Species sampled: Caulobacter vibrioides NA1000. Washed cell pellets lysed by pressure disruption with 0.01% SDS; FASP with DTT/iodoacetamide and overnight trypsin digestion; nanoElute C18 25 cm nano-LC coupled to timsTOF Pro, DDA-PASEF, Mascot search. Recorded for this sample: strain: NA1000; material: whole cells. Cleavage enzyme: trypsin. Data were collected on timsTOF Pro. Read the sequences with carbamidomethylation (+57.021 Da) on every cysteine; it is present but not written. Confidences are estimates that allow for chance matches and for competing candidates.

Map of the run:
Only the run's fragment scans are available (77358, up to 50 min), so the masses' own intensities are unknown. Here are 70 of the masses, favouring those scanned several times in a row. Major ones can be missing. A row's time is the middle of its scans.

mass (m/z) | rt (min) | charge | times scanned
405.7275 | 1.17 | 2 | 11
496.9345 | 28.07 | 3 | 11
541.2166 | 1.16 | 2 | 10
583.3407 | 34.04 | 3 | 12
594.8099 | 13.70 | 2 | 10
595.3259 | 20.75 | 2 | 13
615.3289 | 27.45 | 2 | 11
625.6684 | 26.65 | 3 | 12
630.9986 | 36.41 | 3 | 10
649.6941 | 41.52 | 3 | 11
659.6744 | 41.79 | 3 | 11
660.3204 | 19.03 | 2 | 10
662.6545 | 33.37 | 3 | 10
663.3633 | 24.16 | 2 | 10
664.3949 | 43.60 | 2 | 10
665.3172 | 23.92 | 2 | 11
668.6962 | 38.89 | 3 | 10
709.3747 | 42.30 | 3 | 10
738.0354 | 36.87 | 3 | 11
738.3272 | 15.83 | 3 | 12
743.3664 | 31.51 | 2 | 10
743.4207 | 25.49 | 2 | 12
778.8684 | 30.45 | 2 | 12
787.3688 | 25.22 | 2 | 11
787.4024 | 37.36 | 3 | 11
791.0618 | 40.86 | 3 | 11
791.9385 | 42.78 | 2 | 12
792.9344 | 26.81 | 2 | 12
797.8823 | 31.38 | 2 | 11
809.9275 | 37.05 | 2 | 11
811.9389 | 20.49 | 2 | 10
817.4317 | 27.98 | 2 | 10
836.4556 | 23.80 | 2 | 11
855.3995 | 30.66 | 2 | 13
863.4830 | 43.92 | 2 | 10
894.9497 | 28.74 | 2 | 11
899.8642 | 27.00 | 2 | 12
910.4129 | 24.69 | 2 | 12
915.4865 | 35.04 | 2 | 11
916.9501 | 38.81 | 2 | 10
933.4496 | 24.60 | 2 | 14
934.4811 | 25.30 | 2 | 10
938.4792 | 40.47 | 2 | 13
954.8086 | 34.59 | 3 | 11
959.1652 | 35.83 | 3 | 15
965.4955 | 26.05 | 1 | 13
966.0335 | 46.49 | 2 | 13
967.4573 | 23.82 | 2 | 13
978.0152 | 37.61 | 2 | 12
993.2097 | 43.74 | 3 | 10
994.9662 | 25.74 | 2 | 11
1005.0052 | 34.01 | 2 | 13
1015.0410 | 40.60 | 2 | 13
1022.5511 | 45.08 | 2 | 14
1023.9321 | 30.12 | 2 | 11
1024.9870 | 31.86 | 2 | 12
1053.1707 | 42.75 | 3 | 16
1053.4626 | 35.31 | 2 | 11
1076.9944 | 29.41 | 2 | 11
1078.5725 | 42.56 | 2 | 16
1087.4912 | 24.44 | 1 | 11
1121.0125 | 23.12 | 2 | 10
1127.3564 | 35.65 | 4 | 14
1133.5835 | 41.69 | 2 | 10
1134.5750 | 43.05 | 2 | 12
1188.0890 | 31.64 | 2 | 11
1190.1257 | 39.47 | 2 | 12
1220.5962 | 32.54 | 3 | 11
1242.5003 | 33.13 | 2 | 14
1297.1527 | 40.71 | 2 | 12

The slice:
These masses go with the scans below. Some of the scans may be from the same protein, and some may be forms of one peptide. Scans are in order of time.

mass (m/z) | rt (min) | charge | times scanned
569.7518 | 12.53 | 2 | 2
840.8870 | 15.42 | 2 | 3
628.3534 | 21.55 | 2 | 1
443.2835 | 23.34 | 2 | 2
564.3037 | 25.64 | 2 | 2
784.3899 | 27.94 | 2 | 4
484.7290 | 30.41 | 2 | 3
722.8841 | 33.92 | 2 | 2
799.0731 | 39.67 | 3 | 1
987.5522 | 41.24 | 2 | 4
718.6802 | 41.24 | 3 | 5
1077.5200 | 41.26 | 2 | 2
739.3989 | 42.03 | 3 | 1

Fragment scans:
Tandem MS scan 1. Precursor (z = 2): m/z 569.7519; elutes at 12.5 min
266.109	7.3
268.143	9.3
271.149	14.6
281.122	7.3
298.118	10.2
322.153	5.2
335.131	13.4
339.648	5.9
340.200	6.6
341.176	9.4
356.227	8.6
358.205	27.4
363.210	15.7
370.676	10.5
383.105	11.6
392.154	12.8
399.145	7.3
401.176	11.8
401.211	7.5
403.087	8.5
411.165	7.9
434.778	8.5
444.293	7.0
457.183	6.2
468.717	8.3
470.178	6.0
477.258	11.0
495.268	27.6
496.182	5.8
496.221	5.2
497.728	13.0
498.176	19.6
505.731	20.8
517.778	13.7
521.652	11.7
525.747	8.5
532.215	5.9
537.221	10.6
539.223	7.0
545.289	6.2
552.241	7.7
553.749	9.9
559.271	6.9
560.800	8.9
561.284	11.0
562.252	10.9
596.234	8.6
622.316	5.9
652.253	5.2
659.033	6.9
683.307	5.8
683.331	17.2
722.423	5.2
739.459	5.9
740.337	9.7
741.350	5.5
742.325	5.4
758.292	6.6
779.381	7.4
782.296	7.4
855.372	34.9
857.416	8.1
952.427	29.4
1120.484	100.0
Assigned peaks:
  358.205 y3 +PNK
  495.268 y4 +H
  683.331 y6 +GM
  740.337 y7 +G
  370.676 y7++
  855.372 y8 +N(+0.98)
  952.427 y9 +P
  399.145 b4
  341.176 y3-NH3
  266.109 b3-H2O
Putative peptide: EGPN(+0.98)GGMHPNK (99%)
From: Peptidyl-prolyl cis-trans isomerase (CC_3636, Q9A2C9)

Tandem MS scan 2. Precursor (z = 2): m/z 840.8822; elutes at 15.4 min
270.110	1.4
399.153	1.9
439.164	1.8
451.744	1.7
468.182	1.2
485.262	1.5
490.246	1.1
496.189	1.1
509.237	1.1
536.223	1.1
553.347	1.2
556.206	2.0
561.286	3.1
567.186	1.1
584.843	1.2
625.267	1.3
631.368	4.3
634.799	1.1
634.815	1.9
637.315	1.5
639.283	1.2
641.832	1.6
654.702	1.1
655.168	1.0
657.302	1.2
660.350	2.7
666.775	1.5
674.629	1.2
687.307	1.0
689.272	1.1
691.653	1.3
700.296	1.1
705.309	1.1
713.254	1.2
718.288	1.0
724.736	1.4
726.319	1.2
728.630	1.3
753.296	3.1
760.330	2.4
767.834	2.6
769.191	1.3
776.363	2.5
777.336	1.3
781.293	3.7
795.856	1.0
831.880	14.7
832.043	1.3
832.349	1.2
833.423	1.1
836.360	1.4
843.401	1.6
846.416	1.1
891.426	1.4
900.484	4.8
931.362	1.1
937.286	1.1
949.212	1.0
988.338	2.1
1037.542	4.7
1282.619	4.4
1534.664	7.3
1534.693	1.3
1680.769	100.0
Relative to scan 1, the neutral mass is about 542.26 Da heavier. Recurring here: scan 1's b4. Shifted by that mass: scan 1's y3 to 900.484 (y8 here), y4 to 1037.542 (y9 here), y7 to 1282.619 (y12 here).
Assigned peaks:
  490.246 y4
  561.286 y5 +A
  900.484 y8 +PNK
  1037.542 y9 +H
  1282.619 y12 +GGM
  776.363 y15++ +GPN(+0.98)
  399.153 b4
  781.293 b8
  718.288 b14++
  1534.664 b15 +V
  767.834 b15++
  1534.693 y15-NH3
  753.296 a8
  831.880 precursor-H2O++
  1680.769 precursor
  270.110 internal GPN(+0.98)
Putative peptide: EGPN(+0.98)GGMHPNKADEVK (95%)
From: Peptidyl-prolyl cis-trans isomerase (CC_3636, Q9A2C9)

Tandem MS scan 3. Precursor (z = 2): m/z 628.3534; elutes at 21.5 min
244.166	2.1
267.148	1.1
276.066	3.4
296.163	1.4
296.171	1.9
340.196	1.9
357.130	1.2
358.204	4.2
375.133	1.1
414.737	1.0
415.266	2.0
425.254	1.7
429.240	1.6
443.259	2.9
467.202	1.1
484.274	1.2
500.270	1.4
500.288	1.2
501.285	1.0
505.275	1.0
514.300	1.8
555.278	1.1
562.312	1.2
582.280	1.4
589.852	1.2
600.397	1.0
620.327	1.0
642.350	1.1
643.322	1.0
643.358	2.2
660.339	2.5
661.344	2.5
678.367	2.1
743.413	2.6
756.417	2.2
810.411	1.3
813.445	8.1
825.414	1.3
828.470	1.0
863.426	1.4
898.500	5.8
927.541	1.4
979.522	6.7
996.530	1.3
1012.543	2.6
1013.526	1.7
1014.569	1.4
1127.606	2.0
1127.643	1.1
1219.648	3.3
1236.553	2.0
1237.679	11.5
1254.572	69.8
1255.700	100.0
Assigned peaks:
  244.166 y2 +PK
  358.204 y3 +N
  429.240 y4 +A
  500.288 y5 +A
  813.445 y8 +ALE
  1127.606 y12
  443.259 b5
  514.300 b6 +A
  756.417 b8 +LE
  898.500 b10 +AA
  1012.543 b11 +N
  340.196 y3-H2O
  996.530 y10-NH3
  425.254 b5-H2O
  415.266 a5
  1255.700 precursor
Putative peptide: KGGSIALEAANPK (90%)
From: LexA repressor (lexA, Q9A724)

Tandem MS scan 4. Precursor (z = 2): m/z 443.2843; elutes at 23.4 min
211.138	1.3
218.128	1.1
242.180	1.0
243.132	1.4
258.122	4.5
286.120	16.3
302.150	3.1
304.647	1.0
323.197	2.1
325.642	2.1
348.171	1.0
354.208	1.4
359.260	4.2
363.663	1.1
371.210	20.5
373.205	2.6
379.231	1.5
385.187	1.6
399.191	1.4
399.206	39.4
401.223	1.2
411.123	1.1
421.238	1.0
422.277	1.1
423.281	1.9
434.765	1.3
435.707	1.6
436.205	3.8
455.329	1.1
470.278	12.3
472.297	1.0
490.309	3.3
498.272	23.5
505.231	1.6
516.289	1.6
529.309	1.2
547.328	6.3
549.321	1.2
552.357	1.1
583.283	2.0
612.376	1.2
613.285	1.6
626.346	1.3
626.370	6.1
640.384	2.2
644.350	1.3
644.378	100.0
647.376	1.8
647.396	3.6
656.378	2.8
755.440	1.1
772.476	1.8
Assigned peaks:
  359.260 y3 +LVK
  490.309 y4 +M
  547.328 y5 +G
  644.378 y6 +P
  772.476 y7 +K
  640.384 b6
  472.297 y4-H2O
  755.440 y7-NH3
  379.231 b4-NH3
  434.765 precursor-NH3++
  286.120 internal PGM
  399.206 internal PGML
  401.223 internal GMLV
  498.272 internal PGMLV
Putative peptide: LKPGMLVK (99%)
From: Periplasmic multidrug efflux lipoprotein (CCNA_01261, A0A0H3C6X3)

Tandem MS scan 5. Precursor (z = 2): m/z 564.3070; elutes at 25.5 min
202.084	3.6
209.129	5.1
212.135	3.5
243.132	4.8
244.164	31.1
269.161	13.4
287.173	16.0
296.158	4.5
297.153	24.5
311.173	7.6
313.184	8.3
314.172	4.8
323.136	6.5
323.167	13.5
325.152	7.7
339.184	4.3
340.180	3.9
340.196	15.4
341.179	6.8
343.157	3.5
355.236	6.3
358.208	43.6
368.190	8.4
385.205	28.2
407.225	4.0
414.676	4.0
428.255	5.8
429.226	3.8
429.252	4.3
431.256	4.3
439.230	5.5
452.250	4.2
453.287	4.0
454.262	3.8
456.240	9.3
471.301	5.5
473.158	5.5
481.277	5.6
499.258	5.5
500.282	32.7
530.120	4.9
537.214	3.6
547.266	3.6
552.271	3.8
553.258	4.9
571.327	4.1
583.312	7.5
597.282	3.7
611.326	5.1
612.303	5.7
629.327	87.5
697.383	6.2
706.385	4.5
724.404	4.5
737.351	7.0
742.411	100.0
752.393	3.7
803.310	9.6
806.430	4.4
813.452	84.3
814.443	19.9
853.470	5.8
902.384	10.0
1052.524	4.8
Compared with scan 3, the neutral mass is about 128.09 Da lighter. The peaks in common include that scan's y2, y3, y5 and y8.
Assigned peaks:
  244.164 y2 +PK
  358.208 y3 +N
  429.252 y4 +A
  500.282 y5 +A
  629.327 y6 +E
  742.411 y7 +L
  813.452 y8 +A
  407.225 y8++
  202.084 b3 +GGS
  340.196 y3-H2O
  341.179 y3-NH3
  611.326 y6-H2O
  612.303 y6-NH3
  724.404 y7-H2O
  297.153 b4-H2O
  368.190 b5-H2O
  481.277 b6-H2O
  752.393 b9-H2O
  243.132 internal LE
  314.172 internal ALE
Putative peptide: GGSIALEAANPK (99%)
From: LexA repressor (lexA, Q9A724)

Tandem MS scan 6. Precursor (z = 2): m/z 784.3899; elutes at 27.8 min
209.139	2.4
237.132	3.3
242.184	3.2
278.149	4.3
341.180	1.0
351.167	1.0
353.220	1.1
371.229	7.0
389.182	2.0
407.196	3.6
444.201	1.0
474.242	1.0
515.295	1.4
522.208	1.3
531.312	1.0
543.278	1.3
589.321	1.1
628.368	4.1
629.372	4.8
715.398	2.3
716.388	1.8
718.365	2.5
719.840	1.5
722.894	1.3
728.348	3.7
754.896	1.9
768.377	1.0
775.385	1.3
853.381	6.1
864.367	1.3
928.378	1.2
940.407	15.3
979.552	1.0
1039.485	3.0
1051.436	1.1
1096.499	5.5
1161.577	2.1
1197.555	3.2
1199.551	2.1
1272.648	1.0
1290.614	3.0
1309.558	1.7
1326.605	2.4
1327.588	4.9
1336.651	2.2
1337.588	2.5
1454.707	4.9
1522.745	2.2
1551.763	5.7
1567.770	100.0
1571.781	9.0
Assigned peaks:
  278.149 y2 +MK
  407.196 y3 +E
  853.381 y7
  940.407 y8 +S
  1039.485 y9 +V
  1096.499 y10 +G
  1197.555 y11 +T
  1326.605 y12 +E
  1454.707 y13 +K
  242.184 b2 +IK
  371.229 b3 +E
  628.368 b6 +TGV
  715.398 b7 +S
  1161.577 b11
  1290.614 b12 +E
  389.182 y3-H2O
  1309.558 y12-NH3
  353.220 b3-H2O
  775.385 precursor-H2O++
  1567.770 precursor
  341.180 internal GVSP
Putative peptide: IKETGVSPSFDEMK (99%)
From: LexA repressor (lexA, Q9A724)

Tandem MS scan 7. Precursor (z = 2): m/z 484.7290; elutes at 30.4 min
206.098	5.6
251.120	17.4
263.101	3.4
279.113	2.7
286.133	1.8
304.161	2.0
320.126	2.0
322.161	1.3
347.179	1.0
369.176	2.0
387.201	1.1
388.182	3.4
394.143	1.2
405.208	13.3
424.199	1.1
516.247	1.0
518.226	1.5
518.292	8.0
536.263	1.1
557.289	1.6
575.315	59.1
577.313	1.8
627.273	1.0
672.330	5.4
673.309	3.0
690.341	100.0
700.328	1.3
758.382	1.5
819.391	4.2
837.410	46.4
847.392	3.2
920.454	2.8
Assigned peaks:
  304.161 y2 +ER
  405.208 y3 +T
  518.292 y4 +L
  575.315 y5 +G
  690.341 y6 +D
  837.410 y7 +F
  279.113 b2 +MF
  394.143 b3 +D
  387.201 y3-H2O
  388.182 y3-NH3
  672.330 y6-H2O
  673.309 y6-NH3
  819.391 y7-H2O
  251.120 a2
  263.101 internal FD
  320.126 internal FDG
Putative peptide: MFDGLTER (99%)
From: Signal recognition particle protein (srp, A0A0H3CCF4)

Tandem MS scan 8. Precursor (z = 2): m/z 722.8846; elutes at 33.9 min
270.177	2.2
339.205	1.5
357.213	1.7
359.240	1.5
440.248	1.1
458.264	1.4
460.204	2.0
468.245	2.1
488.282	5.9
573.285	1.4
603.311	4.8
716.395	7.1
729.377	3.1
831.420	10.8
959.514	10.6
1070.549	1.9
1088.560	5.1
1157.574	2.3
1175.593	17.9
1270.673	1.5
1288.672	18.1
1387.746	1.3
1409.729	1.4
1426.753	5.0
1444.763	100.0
Assigned peaks:
  359.240 y3 +ALR
  488.282 y4 +E
  603.311 y5 +D
  716.395 y6 +I
  831.420 y7 +D
  959.514 y8 +K
  1088.560 y9 +E
  1175.593 y10 +S
  1288.672 y11 +L
  1387.746 y12 +V
  270.177 b3 +GVL
  357.213 b4 +S
  729.377 b7 +EKD
  1157.574 b11
  1070.549 y9-H2O
  339.205 b4-H2O
  468.245 b5-H2O
  1444.763 precursor
  458.264 internal LSEK
  460.204 internal SEKD
Putative peptide: GVLSEKDIDEALR (99%)
From: Signal recognition particle protein (srp, A0A0H3CCF4)

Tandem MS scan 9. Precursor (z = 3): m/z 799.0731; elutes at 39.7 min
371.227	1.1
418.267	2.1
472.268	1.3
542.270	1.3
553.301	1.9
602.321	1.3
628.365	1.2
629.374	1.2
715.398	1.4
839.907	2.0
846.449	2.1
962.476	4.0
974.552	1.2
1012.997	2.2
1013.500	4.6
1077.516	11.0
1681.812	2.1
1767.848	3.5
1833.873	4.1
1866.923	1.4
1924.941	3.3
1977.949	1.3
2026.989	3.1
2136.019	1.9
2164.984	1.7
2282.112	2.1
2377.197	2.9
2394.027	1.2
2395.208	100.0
Against scan 6, this peptide measures about 827.43 Da heavier. The peaks in common include that scan's b3, b6 and b7. Shifted by that mass: scan 6's y8 to 1767.848 (y16 here), y9 to 1866.923 (y17 here), y13 to 2282.112 (y21 here).
Assigned peaks:
  418.267 y4
  846.449 y8
  974.552 y9 +K
  553.301 y10++ +M
  1767.848 y16
  1866.923 y17 +V
  962.476 y18++ +G
  1012.997 y19++ +T
  1077.516 y20++ +E
  2282.112 y21 +K
  371.227 b3 +IKE
  628.365 b6 +TGV
  715.398 b7 +S
  839.907 b15++
  1977.949 b18 +ALD
  2136.019 y20-H2O
  2395.208 precursor
  1013.500 y19++ iso1
Putative peptide: IKETGVSPSFDEMKEALDLASK (99%)
From: LexA repressor (lexA, Q9A724)

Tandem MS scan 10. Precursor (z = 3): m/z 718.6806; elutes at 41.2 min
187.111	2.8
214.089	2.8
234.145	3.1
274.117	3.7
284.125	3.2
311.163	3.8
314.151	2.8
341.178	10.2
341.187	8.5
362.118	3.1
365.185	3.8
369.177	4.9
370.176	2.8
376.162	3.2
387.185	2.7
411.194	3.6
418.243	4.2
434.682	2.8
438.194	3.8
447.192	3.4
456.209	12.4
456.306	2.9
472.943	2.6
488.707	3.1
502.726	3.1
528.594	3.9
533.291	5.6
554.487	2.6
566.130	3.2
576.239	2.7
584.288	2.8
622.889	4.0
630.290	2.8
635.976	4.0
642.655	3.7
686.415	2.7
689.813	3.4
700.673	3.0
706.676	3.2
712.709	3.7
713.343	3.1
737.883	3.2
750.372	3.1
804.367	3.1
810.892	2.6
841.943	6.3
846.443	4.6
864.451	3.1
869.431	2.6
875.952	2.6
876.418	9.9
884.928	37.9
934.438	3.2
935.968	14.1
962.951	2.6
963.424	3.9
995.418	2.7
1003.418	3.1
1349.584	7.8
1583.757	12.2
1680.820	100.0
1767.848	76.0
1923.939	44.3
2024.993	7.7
Relative to scan 9, the neutral mass is about 241.18 Da lighter. Recurring here: scan 9's y8 and y16. Moved by the same mass: that scan's b6 to 387.185 (b4 here).
Assigned peaks:
  234.145 y2 +SK
  533.291 y5 +DLA
  846.443 y8 +EAL
  1583.757 y14
  1680.820 y15 +P
  1767.848 y16 +S
  1923.939 y18 +GV
  2024.993 y19 +T
  387.185 b4
  369.177 b4-H2O
  456.209 b5-H2O
Putative peptide: ETGVSPSFDEMKEALDLASK (90%)
From: LexA repressor (lexA, Q9A724)

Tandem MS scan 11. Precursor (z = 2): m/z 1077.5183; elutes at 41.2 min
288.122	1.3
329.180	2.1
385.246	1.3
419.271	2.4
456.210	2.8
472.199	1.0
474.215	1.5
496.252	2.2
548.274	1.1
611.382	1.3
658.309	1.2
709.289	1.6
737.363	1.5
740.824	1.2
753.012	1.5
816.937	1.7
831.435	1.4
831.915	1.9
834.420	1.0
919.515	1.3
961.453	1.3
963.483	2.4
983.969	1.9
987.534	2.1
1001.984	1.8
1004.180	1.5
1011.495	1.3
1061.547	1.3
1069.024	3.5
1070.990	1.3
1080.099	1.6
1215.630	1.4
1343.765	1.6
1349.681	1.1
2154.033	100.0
Assigned peaks:
  1349.681 y12
  288.122 b3 +ETG
  474.215 b5 +VS
  658.309 b7 +PS
  831.915 y15-H2O++
  456.210 b5-H2O
  1069.024 precursor-NH3++
  2154.033 precursor
Putative peptide: ETGVSPSFDEMKEALDLASK (60%)
From: LexA repressor (lexA, Q9A724), if the peptide is right

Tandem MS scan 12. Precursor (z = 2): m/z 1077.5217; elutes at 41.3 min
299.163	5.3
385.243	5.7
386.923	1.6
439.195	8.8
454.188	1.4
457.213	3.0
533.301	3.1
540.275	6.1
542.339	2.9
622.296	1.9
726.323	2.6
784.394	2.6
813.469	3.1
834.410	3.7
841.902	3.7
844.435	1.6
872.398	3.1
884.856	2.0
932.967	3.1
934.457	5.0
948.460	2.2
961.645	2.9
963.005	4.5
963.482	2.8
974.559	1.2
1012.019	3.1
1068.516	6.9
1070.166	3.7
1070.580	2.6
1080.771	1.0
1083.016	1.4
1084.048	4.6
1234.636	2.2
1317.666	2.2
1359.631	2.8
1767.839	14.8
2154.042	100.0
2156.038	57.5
Assigned peaks:
  533.301 y5
  974.559 y9
  1234.636 y11 +EM
  1767.839 y16
  1068.516 precursor-H2O++
Putative peptide: ETGVSPSFDEMKEALDLASK (60%)
From: LexA repressor (lexA, Q9A724), if the peptide is right

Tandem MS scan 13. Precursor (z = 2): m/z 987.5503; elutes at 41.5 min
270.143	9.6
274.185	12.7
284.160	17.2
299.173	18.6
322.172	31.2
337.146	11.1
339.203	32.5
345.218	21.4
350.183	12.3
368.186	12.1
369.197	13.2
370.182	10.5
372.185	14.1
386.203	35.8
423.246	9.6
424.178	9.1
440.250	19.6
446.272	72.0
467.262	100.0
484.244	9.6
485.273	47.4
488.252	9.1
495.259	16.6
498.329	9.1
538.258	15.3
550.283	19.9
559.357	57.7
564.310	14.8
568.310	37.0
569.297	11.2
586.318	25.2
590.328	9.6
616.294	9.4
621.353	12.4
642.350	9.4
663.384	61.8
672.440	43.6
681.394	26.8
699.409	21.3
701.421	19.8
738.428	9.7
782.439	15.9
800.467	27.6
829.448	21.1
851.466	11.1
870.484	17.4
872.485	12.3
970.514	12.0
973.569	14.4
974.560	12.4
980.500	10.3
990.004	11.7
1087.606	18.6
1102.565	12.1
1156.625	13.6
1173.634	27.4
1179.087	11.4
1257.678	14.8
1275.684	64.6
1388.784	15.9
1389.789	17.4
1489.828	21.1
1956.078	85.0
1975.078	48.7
Assigned peaks:
  274.185 y2 +VR
  345.218 y3 +A
  446.272 y4 +T
  559.357 y5 +I
  672.440 y6 +L
  973.569 y9 +TAE
  1087.606 y10 +N
  1275.684 y12 +TS
  1388.784 y13 +I
  1489.828 y14 +T
  299.173 b3 +GLQ
  386.203 b4 +S
  485.273 b5 +V
  586.318 b6 +T
  699.409 b7 +I
  800.467 b8 +T
  1102.565 b11 +SNT
  1173.634 b12 +A
  1156.625 y11-H2O
  1257.678 y12-H2O
  829.448 y16-H2O++
  368.186 b4-H2O
  467.262 b5-H2O
  568.310 b6-H2O
  569.297 b6-NH3
  681.394 b7-H2O
  782.439 b8-H2O
  1389.789 y13 iso1
Putative peptide: GLQSVTITSNTAELITAVR (99%)
From: Periplasmic multidrug efflux lipoprotein (CCNA_01261, A0A0H3C6X3)

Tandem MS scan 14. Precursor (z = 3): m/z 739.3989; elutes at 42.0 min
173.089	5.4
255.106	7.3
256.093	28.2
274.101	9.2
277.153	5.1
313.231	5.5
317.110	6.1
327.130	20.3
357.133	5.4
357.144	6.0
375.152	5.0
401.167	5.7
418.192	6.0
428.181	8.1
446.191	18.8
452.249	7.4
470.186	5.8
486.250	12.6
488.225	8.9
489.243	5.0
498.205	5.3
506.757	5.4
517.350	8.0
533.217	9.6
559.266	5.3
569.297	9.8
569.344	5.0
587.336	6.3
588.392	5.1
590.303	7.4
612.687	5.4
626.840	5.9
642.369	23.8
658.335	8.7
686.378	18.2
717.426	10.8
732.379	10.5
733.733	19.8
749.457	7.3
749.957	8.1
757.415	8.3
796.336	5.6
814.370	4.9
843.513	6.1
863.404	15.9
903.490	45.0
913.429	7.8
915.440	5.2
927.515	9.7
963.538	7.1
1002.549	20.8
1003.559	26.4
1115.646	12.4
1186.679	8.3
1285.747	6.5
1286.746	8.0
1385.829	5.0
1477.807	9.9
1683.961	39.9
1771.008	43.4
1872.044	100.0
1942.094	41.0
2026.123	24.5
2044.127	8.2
Assigned peaks:
  517.350 y4
  588.392 y5 +A
  717.426 y6 +E
  903.490 y8 +GE
  452.249 y8++
  1002.549 y9 +V
  1115.646 y10 +L
  1186.679 y11 +A
  1285.747 y12 +V
  749.457 y14++ +IV
  1683.961 y16 +GE
  1771.008 y17 +S
  1872.044 y18 +T
  2044.127 y20 +TA
  274.101 b3 +GDT
  446.191 b5 +AT
  533.217 b6 +S
  927.515 y18-H2O++
  963.538 y19-NH3++
  2026.123 y20-H2O
  256.093 b3-H2O
  327.130 b4-H2O
  428.181 b5-H2O
  814.370 b9-H2O
  913.429 b10-H2O
  418.192 a5
  733.733 precursor-NH3+++
  375.152 internal TSGE
  749.957 y14++ iso1
  1286.746 y12 iso1
Putative peptide: GDTATSGEIVVALVGEEATLKR (99%)
From: LexA repressor (lexA, Q9A724)

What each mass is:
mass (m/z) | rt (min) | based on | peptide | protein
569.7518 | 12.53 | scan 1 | EGPN(+0.98)GGMHPNK | Peptidyl-prolyl cis-trans isomerase (Q9A2C9)
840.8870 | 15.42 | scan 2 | EGPN(+0.98)GGMHPNKADEVK | Peptidyl-prolyl cis-trans isomerase (Q9A2C9)
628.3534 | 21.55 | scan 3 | KGGSIALEAANPK | lexA
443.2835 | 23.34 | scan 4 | LKPGMLVK | Periplasmic multidrug efflux lipoprotein (A0A0H3C6X3)
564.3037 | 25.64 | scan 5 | GGSIALEAANPK | lexA
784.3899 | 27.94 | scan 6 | IKETGVSPSFDEMK | lexA
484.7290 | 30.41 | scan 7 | MFDGLTER | srp
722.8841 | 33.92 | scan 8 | GVLSEKDIDEALR | srp
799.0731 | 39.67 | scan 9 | IKETGVSPSFDEMKEALDLASK | lexA
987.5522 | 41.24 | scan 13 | GLQSVTITSNTAELITAVR | Periplasmic multidrug efflux lipoprotein (A0A0H3C6X3)
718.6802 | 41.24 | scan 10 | ETGVSPSFDEMKEALDLASK | lexA
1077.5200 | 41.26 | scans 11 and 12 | ETGVSPSFDEMKEALDLASK (uncertain) | lexA, if the peptide is right
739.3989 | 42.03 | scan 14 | GDTATSGEIVVALVGEEATLKR | lexA

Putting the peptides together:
- Scans 1 and 2: 2 peptides of Peptidyl-prolyl cis-trans isomerase (CC_3636, Q9A2C9). These scans cover residues 72-87 of its 177 residues.
- Scans 3, 5, 6, 9, 10 and 14: 6 peptides of LexA repressor (lexA, Q9A724). These scans cover residues 17-38, 172-193 and 197-209 of its 234 residues. Scans 11 and 12 may belong here too.
- Scans 4 and 13: 2 peptides of Periplasmic multidrug efflux lipoprotein (CCNA_01261, A0A0H3C6X3). These scans cover residues 66-84 and 263-270 of its 371 residues.
- Scans 7 and 8: 2 peptides of Signal recognition particle protein (srp, A0A0H3CCF4). These scans cover residues 1-8 and 20-32 of its 508 residues.